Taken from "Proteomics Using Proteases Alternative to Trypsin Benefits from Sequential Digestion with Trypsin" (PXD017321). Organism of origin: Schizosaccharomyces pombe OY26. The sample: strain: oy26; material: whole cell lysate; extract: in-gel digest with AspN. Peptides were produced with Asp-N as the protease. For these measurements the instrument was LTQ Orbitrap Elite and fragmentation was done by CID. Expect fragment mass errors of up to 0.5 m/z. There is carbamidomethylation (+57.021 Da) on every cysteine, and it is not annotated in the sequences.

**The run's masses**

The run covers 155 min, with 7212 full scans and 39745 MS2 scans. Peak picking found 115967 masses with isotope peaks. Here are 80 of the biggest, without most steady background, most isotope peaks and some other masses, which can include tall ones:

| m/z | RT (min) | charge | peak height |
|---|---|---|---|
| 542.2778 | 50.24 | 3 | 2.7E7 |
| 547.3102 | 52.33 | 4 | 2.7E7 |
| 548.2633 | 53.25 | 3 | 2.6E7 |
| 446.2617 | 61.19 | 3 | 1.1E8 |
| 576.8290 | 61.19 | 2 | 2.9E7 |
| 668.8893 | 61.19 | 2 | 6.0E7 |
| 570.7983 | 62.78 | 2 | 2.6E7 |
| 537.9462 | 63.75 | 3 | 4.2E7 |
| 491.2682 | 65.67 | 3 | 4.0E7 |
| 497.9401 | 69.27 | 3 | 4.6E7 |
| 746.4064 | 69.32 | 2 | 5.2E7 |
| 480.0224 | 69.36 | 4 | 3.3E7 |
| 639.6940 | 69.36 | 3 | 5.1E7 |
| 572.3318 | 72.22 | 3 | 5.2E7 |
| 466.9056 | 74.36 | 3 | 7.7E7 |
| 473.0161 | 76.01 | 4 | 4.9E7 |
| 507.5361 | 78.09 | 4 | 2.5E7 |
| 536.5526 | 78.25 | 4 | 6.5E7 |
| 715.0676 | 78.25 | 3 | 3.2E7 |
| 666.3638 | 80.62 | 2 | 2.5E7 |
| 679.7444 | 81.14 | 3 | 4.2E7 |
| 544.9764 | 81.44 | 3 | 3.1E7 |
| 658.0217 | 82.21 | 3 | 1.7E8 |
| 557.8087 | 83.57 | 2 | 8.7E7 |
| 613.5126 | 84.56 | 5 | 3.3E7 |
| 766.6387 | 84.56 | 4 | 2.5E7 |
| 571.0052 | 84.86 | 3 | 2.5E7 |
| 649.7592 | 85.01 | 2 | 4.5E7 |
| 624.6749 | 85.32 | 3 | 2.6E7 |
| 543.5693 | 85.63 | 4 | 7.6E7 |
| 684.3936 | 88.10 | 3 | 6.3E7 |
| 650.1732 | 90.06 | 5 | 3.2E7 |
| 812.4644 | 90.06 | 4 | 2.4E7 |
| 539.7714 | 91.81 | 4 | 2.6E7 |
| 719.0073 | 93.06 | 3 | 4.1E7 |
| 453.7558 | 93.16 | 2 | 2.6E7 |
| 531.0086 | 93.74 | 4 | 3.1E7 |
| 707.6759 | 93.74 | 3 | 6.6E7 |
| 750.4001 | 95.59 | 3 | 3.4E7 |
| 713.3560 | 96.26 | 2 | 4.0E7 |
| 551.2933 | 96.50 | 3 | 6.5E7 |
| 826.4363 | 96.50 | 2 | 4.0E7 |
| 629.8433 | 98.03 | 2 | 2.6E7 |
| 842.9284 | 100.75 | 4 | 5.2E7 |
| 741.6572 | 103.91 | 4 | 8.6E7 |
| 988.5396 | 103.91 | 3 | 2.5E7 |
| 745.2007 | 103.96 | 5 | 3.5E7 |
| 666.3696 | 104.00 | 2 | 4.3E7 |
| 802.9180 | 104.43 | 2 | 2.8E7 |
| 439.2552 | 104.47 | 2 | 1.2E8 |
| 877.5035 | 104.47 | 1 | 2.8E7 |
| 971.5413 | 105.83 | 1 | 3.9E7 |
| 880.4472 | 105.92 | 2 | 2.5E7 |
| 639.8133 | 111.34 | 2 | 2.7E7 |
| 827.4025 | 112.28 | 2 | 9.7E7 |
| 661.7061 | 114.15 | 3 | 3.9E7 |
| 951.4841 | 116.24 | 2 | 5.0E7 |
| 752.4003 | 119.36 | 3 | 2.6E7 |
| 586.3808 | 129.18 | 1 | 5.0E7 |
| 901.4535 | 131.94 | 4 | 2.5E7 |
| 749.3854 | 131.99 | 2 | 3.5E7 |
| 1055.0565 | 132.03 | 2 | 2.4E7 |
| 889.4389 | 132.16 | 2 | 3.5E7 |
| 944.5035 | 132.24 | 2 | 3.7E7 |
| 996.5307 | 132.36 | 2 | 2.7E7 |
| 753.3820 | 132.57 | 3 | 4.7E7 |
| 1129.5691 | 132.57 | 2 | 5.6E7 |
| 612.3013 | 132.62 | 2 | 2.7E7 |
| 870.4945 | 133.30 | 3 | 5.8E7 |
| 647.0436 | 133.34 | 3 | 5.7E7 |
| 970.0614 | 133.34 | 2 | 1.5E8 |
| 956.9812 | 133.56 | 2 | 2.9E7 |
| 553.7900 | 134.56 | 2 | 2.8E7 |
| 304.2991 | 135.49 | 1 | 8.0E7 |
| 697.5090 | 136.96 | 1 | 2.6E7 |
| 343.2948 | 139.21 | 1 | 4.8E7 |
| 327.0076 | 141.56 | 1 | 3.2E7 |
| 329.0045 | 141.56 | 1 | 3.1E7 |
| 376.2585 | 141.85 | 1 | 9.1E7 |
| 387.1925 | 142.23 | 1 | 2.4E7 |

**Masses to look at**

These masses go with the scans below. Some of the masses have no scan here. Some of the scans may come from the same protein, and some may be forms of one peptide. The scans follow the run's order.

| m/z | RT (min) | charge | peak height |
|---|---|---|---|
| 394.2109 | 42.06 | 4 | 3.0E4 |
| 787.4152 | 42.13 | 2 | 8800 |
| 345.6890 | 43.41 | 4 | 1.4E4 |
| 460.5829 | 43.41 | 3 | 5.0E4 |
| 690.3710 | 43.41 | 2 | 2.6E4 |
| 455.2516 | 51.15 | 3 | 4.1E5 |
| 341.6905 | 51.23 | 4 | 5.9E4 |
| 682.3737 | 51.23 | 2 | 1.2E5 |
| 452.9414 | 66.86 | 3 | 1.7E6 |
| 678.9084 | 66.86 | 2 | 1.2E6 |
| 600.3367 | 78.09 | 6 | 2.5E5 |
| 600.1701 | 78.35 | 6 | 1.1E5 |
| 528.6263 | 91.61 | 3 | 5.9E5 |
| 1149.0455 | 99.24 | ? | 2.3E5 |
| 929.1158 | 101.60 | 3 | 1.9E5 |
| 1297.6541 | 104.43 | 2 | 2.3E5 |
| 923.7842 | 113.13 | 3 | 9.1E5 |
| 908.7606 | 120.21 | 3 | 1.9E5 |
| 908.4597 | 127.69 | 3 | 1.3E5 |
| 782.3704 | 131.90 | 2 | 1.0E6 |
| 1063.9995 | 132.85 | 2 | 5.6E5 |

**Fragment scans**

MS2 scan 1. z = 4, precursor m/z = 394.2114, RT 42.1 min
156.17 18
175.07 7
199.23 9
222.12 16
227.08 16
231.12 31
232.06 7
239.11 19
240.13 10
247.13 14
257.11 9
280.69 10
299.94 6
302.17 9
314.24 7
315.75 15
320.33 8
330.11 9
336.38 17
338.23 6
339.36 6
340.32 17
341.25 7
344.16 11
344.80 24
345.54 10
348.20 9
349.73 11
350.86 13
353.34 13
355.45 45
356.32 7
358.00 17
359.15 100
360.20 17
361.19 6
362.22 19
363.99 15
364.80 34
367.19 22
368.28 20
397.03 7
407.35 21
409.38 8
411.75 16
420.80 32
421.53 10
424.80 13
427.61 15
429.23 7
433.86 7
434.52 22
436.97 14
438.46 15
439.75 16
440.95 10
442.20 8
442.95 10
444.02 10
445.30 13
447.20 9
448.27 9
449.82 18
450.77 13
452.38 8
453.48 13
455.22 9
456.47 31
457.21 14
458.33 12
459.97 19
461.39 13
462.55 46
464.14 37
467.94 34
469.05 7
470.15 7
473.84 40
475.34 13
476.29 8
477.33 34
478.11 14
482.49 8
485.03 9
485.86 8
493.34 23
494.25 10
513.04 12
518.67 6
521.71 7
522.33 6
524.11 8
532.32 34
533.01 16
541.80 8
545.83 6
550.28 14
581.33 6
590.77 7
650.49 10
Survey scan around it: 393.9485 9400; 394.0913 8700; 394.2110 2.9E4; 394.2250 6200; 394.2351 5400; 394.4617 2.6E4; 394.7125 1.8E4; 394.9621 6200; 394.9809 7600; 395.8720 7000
Best hit: EKHPELPIHVHTH
Probability correct: 0.99
Peaks accounted for: y1 (156.17) | y2 (257.11) | y7++ (420.80) | b12+++ (473.84) | y8++ (477.33) | y4 (493.34) | y4 isotope (494.25)

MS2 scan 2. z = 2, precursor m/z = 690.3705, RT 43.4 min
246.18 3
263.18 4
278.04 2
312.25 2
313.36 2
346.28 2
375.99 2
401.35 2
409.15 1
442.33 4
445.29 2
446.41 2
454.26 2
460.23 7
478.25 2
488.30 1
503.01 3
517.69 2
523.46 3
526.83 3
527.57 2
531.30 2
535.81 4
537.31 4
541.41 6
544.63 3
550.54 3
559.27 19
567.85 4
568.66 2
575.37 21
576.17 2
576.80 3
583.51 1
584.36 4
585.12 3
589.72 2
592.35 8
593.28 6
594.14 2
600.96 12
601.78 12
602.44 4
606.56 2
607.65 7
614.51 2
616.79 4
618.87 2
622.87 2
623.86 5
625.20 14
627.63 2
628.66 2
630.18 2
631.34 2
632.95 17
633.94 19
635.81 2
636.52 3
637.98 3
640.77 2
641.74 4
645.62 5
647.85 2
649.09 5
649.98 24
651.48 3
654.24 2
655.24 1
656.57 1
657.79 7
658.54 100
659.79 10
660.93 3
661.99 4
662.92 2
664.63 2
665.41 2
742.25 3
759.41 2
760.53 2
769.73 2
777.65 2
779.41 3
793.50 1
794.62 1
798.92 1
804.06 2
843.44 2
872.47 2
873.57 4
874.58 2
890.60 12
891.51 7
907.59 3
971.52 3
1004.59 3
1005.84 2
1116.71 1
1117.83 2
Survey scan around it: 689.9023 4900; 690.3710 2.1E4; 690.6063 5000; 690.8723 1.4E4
Best hit: DM[+15.9949]LNPKKKYNL
Probability correct: 0.99
Peaks accounted for: y2 (246.18) | b2 (263.18) | y4 (537.31) | b10++ (625.20) | y10++ (632.95) | y5 (665.41) | y7-NH3 (873.57) | y7-NH3 isotope (874.58) | y7 (890.60) | y7 isotope (891.51) | b8 (971.52) | y8 (1004.59)

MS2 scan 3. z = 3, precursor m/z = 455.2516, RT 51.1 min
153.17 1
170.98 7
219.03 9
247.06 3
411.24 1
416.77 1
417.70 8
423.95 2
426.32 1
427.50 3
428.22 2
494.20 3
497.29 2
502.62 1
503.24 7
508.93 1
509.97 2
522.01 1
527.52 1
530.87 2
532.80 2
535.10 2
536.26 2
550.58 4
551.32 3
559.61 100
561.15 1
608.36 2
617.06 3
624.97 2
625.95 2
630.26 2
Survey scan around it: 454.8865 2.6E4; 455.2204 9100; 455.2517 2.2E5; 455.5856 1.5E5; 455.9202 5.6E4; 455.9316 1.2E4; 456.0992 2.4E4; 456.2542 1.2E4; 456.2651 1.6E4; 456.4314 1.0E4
Best hit: DMLNPKKKYNL
Probability correct: 0.99
Peaks accounted for: a2 (219.03) | b2 (247.06) | y9++ (559.61) | b10++ (617.06)

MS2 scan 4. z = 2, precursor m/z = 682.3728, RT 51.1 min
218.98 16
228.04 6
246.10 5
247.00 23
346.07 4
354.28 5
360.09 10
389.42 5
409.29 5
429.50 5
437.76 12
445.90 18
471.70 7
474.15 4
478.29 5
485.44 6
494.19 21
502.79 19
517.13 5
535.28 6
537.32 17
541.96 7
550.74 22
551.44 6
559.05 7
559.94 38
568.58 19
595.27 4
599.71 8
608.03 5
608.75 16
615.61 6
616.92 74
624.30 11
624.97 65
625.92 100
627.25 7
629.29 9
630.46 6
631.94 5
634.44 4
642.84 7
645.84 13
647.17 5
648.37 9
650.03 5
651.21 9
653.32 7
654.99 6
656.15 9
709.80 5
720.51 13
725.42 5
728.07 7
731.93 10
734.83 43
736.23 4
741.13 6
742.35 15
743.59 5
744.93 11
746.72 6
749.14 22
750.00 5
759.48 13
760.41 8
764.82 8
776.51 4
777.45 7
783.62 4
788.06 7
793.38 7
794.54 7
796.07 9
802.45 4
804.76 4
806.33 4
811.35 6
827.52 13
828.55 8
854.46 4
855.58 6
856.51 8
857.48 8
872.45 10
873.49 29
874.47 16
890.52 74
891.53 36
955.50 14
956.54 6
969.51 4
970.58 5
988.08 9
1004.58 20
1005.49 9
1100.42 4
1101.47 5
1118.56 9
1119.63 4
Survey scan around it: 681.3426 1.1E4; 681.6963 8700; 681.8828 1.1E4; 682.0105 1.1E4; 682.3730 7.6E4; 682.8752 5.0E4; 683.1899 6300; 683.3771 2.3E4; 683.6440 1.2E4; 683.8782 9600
Relative to scan 2, the neutral mass is about 16.00 Da lighter. Recurring here: scan 2's y2, y4, y7 and y8. Shifted by that mass, divided by the ion's charge: that scan's b2 to 247.00, b8 to 955.50, b10++ to 616.92, y10++ to 624.97.
Best hit: DMLNPKKKYNL
Probability correct: 0.99
Peaks accounted for: a2 (218.98) | y2 (246.10) | b2 (247.00) | b3 (360.09) | y3 (409.29) | y7++ (445.90) | b4 (474.15) | y8++ (502.79) | y4 (537.32) | b10++ (616.92) | y10++ (624.97) | y5-NH3 (648.37) | y6-NH3 (776.51) | y6 (793.38) | b7 (827.52) | b7 isotope (828.55) | y7-NH3 (873.49) | y7-NH3 isotope (874.47) | y7 (890.52) | y7 isotope (891.53) | b8 (955.50) | b8 isotope (956.54) | y8 (1004.58) | y8 isotope (1005.49) | b9-NH3 (1101.47) | b9 (1118.56) | b9 isotope (1119.63)

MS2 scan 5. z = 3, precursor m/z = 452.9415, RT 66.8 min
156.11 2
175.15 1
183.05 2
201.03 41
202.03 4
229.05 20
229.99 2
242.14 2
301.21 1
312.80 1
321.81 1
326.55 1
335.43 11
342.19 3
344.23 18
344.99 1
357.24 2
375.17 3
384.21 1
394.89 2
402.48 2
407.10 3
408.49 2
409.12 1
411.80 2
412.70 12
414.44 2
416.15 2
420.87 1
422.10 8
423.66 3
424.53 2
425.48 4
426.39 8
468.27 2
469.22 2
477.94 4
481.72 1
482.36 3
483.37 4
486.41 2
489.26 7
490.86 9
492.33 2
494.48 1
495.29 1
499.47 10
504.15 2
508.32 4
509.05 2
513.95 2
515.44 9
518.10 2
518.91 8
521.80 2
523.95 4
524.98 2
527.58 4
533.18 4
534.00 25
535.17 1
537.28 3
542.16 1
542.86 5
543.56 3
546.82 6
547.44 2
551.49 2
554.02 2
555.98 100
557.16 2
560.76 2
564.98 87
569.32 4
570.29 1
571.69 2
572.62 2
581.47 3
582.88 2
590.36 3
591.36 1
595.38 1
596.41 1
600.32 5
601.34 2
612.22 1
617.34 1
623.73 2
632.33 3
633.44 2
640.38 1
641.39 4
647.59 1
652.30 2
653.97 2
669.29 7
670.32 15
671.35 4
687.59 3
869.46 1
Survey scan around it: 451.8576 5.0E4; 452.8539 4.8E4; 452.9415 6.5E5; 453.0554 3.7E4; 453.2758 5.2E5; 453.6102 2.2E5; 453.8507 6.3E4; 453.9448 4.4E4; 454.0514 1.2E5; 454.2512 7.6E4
Best hit: DIIKVTPTSKVVG
Probability correct: 0.99
Peaks accounted for: a2 (201.03) | b2 (229.05) | y7-H2O++ or b6++ (335.43) | b3 (342.19) | y7++ (344.23) | b12-H2O+++ (422.10) | y5 (489.26) | y10-H2O++ (499.47) | y10++ (508.32) | y11-H2O++ (555.98) | y11++ (564.98) | b5 (569.32) | b5 isotope (570.29) | y6 (590.36) | y6 isotope (591.36) | b12++ (641.39) | b6 (670.32) | b6 isotope (671.35)

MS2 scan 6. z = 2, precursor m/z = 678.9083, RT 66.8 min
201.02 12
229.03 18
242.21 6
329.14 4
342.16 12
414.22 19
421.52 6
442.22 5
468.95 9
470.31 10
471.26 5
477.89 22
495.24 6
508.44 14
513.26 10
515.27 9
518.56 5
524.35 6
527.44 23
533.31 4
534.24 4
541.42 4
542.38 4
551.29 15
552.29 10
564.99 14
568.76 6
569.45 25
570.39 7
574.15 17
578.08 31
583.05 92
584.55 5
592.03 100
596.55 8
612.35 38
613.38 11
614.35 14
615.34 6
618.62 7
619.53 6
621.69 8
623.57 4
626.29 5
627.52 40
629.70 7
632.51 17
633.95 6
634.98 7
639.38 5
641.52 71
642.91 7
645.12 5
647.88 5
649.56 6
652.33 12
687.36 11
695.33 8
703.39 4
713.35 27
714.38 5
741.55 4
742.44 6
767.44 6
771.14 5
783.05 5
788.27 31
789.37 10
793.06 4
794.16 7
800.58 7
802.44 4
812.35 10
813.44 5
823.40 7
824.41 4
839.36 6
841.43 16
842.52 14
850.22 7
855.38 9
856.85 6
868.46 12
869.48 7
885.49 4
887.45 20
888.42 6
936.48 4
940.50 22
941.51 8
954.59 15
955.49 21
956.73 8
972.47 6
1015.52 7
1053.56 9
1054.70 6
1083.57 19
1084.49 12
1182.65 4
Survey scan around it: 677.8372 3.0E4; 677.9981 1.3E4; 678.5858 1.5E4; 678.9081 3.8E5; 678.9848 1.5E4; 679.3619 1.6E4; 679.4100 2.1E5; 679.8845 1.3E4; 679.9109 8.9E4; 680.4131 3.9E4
The same neutral mass as scan 5, at another charge and at about the same time. Recurring here: scan 5's b2, b3, b5, b12++, y10++ and y11++.
Best hit: DIIKVTPTSKVVG
Probability correct: 0.99
Peaks accounted for: a2 (201.02) | b2 (229.03) | b3 (342.16) | a4 (442.22) | b4 (470.31) | y10++ (508.44) | b5-H2O (551.29) | y11++ (564.99) | b5 (569.45) | b5 isotope (570.39) | b11++ (592.03) | y12-H2O++ (612.35) | b12++ (641.52) | b6-H2O (652.33) | y7 (687.36) | b7 (767.44) | y8 (788.27) | y8 isotope (789.37) | b8 (868.46) | y9 (887.45) | y9 isotope (888.42) | b9 (955.49) | y10 (1015.52) | b10 (1083.57) | b10 isotope (1084.49) | b11 (1182.65)

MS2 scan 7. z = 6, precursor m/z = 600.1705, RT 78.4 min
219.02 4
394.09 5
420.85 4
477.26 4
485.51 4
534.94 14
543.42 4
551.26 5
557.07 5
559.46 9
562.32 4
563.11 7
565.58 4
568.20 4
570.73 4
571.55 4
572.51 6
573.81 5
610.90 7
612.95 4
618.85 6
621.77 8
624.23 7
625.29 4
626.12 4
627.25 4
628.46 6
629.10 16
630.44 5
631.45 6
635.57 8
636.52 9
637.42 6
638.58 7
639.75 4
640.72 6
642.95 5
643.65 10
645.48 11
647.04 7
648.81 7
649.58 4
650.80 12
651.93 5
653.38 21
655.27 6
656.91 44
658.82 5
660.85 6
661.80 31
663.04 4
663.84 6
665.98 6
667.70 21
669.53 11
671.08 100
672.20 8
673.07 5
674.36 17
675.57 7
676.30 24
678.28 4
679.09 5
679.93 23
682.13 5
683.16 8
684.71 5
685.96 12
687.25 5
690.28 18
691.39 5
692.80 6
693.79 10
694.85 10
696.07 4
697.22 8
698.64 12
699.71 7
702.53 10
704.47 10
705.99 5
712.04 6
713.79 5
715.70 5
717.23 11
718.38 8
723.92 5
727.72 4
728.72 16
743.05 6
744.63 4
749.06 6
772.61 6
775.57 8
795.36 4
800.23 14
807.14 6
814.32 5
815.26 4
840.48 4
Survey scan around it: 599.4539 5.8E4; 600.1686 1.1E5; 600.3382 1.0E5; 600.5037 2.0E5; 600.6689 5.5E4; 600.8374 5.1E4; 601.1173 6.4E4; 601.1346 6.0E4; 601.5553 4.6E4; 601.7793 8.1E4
Best hit: DMAGVMKPKAARLLISAIREKHPELPIHVHTH
Probability correct: 0.75
Peaks accounted for: y3 (394.09) | b12++ (629.10) | y17-H2O+++ (661.80) | y7 (840.48)

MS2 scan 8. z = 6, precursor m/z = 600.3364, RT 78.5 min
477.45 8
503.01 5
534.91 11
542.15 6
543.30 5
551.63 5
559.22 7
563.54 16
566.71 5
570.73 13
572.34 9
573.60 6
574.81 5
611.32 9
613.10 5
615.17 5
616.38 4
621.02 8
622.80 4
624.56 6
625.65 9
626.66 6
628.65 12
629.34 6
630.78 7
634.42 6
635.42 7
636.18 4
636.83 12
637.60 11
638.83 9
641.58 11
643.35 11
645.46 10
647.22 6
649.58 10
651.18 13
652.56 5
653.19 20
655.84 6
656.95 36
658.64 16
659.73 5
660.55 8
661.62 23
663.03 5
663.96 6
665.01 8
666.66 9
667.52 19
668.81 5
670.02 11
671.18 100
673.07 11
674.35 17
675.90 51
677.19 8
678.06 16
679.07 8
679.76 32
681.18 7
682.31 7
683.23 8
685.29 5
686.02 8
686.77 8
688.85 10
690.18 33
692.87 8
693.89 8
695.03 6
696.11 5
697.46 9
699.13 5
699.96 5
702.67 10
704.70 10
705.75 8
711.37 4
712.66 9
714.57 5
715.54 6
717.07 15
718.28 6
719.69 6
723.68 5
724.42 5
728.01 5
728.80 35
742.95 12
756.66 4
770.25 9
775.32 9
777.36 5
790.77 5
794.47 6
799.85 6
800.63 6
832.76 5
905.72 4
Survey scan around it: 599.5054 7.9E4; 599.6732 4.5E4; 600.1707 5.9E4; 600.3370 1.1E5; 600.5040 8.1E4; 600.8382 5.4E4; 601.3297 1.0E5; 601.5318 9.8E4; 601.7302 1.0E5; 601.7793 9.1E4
Best hit: DMAGVMKPKAARLLISAIREKHPELPIHVHTH isolated at M+1
Probability correct: 0.80
Peaks accounted for: no assignments

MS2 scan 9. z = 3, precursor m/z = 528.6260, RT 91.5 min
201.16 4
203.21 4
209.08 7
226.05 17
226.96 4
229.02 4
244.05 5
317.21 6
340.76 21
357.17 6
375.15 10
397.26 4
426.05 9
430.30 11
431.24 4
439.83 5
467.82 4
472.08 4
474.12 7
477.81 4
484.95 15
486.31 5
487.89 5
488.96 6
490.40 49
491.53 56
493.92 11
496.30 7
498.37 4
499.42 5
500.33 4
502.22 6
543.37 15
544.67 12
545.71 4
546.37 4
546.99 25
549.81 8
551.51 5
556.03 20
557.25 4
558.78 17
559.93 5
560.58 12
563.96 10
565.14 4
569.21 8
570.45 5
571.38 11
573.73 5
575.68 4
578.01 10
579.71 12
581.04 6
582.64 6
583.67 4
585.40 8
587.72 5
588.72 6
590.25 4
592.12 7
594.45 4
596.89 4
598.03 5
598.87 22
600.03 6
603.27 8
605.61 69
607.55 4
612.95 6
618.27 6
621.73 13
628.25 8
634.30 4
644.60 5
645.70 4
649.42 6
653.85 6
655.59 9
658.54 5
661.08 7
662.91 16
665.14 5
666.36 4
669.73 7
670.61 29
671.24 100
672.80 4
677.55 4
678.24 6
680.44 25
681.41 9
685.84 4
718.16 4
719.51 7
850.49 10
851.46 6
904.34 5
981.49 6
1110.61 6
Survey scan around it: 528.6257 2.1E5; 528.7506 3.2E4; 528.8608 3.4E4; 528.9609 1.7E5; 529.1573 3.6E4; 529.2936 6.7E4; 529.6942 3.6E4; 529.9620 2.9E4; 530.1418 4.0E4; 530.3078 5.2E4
Best hit: DKMVEMGIHILGIK
Probability correct: 0.99
Peaks accounted for: b2-H2O (226.05) | b2 (244.05) | y3 (317.21) | y6++ (340.76) | b3-H2O (357.17) | b3 (375.15) | y8++ (426.05) | y4 (430.30) | y4 isotope (431.24) | y13+++ (490.40) | y9++ (491.53) | y5 (543.37) | y10-H2O++ (546.99) | y10++ (556.03) | b10++ (578.01) | b5 (603.27) | y11++ (605.61) | b12++ (662.91) | y12++ (671.24) | y6 (680.44) | y6 isotope (681.41) | y8 (850.49) | y8 isotope (851.46) | b8 (904.34) | y9 (981.49) | y10 (1110.61)

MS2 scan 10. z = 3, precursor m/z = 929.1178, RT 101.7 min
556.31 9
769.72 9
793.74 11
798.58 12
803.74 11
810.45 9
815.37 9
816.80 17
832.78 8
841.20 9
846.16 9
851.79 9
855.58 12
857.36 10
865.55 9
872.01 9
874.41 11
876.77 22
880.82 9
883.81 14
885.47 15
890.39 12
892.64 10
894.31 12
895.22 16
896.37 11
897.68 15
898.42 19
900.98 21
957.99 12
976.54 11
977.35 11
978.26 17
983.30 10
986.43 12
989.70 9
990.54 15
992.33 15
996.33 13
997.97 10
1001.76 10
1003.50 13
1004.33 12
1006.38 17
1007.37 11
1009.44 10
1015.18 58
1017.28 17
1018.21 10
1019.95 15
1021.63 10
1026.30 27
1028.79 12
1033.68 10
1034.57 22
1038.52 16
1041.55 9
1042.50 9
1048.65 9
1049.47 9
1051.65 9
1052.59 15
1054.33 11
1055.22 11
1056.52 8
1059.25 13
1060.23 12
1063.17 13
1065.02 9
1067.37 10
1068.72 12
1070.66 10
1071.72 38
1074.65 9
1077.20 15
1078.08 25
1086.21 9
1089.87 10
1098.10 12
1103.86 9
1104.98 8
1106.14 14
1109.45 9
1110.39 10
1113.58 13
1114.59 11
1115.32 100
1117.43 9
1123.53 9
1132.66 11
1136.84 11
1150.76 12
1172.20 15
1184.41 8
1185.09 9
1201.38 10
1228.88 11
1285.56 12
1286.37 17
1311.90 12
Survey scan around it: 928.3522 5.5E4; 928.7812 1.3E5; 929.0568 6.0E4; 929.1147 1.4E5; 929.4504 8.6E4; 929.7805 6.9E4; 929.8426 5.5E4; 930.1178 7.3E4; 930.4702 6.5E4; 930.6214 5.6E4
Best hit: DVNNLSLGIDAAKRAGGVVEATM[+15.9949]CYSG isolated at M+1
Probability correct: 0.98
Peaks accounted for: b5 (556.31) | b16++ (798.58) | b18++ (876.77) | y19++ (986.43) | b20++ (990.54) | y20++ (1015.18) | b21++ (1026.30) | b10 (1041.55) | y21++ (1071.72) | y22++ (1115.32) | y24++ (1228.88)

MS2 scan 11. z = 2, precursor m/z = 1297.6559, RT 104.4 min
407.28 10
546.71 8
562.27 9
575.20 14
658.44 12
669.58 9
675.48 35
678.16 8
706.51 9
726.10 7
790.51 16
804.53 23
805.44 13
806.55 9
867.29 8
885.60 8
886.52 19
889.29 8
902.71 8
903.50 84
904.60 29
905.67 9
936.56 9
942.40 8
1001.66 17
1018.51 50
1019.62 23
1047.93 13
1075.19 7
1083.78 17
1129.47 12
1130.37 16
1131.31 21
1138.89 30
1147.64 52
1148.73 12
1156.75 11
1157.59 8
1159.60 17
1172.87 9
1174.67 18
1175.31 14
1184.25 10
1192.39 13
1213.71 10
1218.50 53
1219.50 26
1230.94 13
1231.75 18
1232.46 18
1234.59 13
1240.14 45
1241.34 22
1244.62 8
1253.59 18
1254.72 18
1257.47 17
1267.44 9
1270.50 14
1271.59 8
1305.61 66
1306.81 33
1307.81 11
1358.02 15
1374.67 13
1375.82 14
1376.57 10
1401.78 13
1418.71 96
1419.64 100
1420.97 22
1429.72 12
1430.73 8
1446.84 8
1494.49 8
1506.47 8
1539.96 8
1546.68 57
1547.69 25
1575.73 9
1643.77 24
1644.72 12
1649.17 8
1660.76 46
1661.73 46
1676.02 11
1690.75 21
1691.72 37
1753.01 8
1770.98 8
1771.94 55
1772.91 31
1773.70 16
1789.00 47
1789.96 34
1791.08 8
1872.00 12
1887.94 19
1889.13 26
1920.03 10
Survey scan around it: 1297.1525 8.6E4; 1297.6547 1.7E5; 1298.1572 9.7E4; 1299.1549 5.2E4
Best hit: DLAQFMVQNKLSAEDVENRATTL isolated at M+1
Probability correct: 0.99
Peaks accounted for: b5 (575.20) | y6-NH3 (658.44) | y6 (675.48) | b6 (706.51) | y7 (804.53) | y8 (903.50) | y8 isotope (904.60) | y9 (1018.51) | y9 isotope (1019.62) | y19++ (1083.78) | y10-H2O (1129.47) | y10 (1147.64) | y10 isotope (1148.73) | y11 (1218.50) | y11 isotope (1219.50) | y12 (1305.61) | b12 (1375.82) | y13-NH3 (1401.78) | y13 (1418.71) | y13 isotope (1419.64) | b13-NH3 (1429.72) | b13-NH3 isotope (1430.73) | b13 (1446.84) | y14 (1546.68) | y14 isotope (1547.69) | b14 (1575.73) | y15-NH3 (1643.77) | y15-NH3 isotope (1644.72) | y15 (1660.76) | y15 isotope (1661.73) | b15 (1690.75) | y16-H2O (1770.98) | b16-H2O or y16-NH3 (1771.94) | y16 (1789.00) | y17 (1887.94) | y17 isotope (1889.13)

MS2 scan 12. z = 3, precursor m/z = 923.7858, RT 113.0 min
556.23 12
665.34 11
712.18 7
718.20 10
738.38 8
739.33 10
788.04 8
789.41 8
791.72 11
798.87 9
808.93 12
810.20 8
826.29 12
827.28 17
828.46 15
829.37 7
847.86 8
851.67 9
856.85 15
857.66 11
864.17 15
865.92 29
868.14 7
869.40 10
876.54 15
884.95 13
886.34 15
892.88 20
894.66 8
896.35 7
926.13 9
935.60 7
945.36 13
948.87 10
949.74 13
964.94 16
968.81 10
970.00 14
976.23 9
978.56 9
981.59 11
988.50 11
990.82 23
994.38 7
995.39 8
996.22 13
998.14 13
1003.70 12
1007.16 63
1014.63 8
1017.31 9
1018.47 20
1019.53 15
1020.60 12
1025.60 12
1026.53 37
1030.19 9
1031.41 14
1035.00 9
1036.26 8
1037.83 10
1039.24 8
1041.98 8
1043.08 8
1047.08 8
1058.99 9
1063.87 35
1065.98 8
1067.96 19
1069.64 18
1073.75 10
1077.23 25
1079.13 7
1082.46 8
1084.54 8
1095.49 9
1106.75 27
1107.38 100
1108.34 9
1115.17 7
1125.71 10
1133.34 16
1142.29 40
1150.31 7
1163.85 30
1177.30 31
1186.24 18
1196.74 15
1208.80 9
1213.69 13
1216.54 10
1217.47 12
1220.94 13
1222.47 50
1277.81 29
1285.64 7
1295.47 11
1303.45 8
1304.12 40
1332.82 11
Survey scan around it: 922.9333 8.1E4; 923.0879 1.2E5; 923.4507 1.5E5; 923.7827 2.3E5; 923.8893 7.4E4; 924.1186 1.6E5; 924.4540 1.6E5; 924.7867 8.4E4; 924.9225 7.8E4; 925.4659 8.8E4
Best hit: DVNN[+0.9840]LSLGIDAAKRAGGVVEATMCYSG
Probability correct: 0.35
Close rivals: DVNNLSLGIDAAKRAGGVVEATMCYSG isolated at M+1 (prob. 0.30); DVN[+0.9840]NLSLGIDAAKRAGGVVEATMCYSG (prob. 0.20)
A deamidated peptide is hard to tell from a heavier isotope of the unmodified one.
Fragments explained for the first candidate: y6 (718.20) | b7-H2O (739.33) | y7 (789.41) | b16++ (798.87) | b18-H2O++ (868.14) | y19++ (978.56) | y20++ (1007.16) | y9 (1017.31) | b21++ (1026.53) | y21++ (1063.87) | b22++ (1077.23) | b11-H2O (1095.49) | y22++ (1107.38) | b23++ (1142.29) | y23++ (1163.85) | b24++ (1222.47) | b25++ (1304.12)

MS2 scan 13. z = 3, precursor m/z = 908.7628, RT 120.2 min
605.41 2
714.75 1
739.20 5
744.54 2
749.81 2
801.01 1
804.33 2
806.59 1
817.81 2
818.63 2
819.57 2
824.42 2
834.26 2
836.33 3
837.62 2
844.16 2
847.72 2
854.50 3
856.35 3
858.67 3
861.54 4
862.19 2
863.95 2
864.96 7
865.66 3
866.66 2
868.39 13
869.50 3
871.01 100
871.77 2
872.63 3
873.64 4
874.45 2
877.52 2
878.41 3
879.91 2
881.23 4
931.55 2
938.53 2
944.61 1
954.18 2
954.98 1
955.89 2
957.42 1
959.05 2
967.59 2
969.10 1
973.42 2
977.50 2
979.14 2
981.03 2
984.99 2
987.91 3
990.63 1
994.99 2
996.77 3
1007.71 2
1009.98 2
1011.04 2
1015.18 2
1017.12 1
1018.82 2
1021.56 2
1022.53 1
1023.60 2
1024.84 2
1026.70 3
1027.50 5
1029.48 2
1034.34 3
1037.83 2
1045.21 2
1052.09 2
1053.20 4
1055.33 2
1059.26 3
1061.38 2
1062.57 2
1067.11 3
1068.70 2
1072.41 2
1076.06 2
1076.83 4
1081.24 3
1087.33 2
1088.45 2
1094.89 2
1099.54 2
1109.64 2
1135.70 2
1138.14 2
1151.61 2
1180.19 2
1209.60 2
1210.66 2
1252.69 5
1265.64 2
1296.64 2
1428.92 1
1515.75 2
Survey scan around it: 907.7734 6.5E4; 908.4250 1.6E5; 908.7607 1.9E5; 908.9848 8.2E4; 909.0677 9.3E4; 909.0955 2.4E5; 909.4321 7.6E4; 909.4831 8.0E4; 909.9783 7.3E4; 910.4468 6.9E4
Best hit: DSYWAQMRLLYSPFESEIKGTDS isolated at M+1
Probability correct: 0.30
Peaks accounted for: y8 (836.33) | b14-H2O++ (871.01) | b16++ (987.91) | b9 (1151.61) | y11 (1209.60) | y11 isotope (1210.66) | y12 (1296.64)

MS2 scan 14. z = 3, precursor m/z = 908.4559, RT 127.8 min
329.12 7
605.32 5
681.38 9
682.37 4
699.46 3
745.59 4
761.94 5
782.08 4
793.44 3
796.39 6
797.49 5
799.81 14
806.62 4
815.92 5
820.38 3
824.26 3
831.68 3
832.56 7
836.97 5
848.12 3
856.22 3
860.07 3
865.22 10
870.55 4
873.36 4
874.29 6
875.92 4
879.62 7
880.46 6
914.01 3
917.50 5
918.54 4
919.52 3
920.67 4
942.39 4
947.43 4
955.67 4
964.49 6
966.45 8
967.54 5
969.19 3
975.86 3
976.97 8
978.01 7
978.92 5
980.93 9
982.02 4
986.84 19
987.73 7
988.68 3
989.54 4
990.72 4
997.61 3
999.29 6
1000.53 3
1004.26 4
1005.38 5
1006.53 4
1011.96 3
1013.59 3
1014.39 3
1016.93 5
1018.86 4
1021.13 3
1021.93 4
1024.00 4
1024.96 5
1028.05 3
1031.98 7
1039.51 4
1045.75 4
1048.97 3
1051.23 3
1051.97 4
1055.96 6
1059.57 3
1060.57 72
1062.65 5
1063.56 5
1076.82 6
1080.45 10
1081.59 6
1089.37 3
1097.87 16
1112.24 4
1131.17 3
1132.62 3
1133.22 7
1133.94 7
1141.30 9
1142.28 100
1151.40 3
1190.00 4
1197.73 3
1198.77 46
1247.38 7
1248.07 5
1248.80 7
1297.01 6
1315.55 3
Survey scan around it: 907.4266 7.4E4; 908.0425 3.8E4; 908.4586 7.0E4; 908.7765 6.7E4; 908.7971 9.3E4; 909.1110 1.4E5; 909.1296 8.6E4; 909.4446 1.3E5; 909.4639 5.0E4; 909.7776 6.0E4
Best hit: DNVIYFFCEQAKKNGIDIFRVF
Probability correct: 0.90
Peaks accounted for: b3 (329.12) | b5 (605.32) | y5 (681.38) | y5 isotope (682.37) | y6 (796.39) | y8 (966.45) | y8 isotope (967.54) | y16++ (986.84) | y9 (1080.45) | y9 isotope (1081.59) | y18++ (1141.30)

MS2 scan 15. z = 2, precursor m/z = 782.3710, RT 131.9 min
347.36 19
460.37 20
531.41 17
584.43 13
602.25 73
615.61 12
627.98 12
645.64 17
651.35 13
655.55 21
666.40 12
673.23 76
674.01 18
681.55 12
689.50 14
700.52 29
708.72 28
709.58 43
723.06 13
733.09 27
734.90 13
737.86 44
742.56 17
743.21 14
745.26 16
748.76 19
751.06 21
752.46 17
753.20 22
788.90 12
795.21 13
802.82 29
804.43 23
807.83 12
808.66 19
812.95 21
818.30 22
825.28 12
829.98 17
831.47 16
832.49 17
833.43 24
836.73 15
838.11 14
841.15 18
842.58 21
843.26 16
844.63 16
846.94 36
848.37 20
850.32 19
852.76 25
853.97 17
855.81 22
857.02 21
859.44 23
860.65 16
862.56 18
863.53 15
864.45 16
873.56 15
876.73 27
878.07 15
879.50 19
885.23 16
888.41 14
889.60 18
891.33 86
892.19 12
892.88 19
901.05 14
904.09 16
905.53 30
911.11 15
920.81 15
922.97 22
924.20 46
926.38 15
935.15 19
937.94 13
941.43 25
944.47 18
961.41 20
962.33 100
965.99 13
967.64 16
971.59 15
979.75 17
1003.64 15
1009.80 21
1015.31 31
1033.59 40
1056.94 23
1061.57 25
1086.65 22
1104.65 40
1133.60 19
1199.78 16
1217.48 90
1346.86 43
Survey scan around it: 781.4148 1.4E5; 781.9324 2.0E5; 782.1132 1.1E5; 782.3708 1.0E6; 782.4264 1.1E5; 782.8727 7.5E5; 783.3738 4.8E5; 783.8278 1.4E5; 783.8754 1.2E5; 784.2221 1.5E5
Best hit: DSAGTAVASMAAALEAGA
Probability correct: 0.99
Peaks accounted for: y7 or b7 (602.25) | b8 or y8 (673.23) | y9 (804.43) | y10 (891.33) | y10 isotope (892.19) | y11 or b11 (962.33) | b12-H2O (1015.31) | y12 (1061.57) | b14 (1217.48)

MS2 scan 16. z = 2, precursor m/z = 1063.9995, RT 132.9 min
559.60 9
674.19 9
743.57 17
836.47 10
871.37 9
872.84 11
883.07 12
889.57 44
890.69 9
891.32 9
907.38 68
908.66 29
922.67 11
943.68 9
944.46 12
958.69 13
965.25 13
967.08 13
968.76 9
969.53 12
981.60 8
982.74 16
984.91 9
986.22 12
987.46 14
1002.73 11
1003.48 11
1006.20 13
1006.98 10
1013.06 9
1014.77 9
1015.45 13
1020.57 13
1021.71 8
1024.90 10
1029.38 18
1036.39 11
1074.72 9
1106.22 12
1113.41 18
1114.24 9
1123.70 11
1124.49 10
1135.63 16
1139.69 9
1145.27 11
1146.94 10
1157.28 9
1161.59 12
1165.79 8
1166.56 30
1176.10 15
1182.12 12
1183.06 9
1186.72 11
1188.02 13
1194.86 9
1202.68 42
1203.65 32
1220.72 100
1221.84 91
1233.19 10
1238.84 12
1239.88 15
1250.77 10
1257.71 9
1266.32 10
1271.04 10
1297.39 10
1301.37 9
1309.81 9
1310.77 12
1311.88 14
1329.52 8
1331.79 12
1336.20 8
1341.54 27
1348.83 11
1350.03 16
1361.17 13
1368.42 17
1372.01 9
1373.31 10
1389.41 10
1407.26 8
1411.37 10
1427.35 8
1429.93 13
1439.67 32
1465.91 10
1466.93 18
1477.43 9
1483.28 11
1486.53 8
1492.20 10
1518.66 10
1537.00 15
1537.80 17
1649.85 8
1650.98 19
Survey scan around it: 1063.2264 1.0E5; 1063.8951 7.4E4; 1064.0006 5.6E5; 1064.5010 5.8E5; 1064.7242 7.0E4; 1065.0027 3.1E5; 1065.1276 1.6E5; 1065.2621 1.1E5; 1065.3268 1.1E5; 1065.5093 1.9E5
Best hit: DSMSGLTSQPSFGAVLASVDGT
Probability correct: 0.90
Peaks accounted for: y10 (889.57) | y10 isotope (890.69) | b9 (907.38) | b10-NH3 (987.46) | y12 (1123.70) | y13 (1220.72) | y13 isotope (1221.84) | y14 (1348.83) | y16 (1537.00) | y17 or b17 (1649.85)

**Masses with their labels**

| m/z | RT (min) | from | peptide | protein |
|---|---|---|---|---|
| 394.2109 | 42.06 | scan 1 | EKHPELPIHVHTH | pyr1 |
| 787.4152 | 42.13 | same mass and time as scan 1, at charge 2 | EKHPELPIHVHTH | pyr1 |
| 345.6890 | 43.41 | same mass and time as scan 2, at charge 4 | DM[+15.9949]LNPKKKYNL | pyr1 |
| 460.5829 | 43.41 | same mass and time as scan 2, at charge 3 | DM[+15.9949]LNPKKKYNL | pyr1 |
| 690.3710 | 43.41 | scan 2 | DM[+15.9949]LNPKKKYNL | pyr1 |
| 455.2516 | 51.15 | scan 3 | DMLNPKKKYNL | pyr1 |
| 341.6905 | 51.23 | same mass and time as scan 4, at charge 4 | DMLNPKKKYNL | pyr1 |
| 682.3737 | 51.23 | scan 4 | DMLNPKKKYNL | pyr1 |
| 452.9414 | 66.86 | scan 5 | DIIKVTPTSKVVG | pyr1 |
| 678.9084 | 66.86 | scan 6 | DIIKVTPTSKVVG | pyr1 |
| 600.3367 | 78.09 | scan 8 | DMAGVMKPKAARLLISAIREKHPELPIHVHTH isolated at M+1 (uncertain) | pyr1, if the peptide is right |
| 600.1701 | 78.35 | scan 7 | DMAGVMKPKAARLLISAIREKHPELPIHVHTH (uncertain) | pyr1, if the peptide is right |
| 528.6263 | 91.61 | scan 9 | DKMVEMGIHILGIK | pyr1 |
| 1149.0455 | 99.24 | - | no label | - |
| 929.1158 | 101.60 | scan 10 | DVNNLSLGIDAAKRAGGVVEATM[+15.9949]CYSG isolated at M+1 | pyr1 |
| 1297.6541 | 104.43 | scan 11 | DLAQFMVQNKLSAEDVENRATTL isolated at M+1 | pyr1 |
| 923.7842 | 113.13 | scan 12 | DVNN[+0.9840]LSLGIDAAKRAGGVVEATMCYSG (uncertain) | pyr1 |
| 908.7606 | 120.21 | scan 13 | DSYWAQMRLLYSPFESEIKGTDS isolated at M+1 (only a guess) | pyr1, if the peptide is right |
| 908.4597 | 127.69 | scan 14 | DNVIYFFCEQAKKNGIDIFRVF | pyr1 |
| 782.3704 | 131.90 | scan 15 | DSAGTAVASMAAALEAGA | pyr1 |
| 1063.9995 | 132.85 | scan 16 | DSMSGLTSQPSFGAVLASVDGT | pyr1 |

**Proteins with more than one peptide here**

- Scans 1, 2, 3, 4, 5, 6, 9, 10, 11, 12, 14, 15 and 16: 9 peptides of Pyruvate carboxylase (pyr1, Q9UUE1). These scans cover residues 663-684, 689-726, 734-747, 767-797, 805-826 and 907-942 of its 1185 residues. Scans 7, 8 and 13 may belong here too.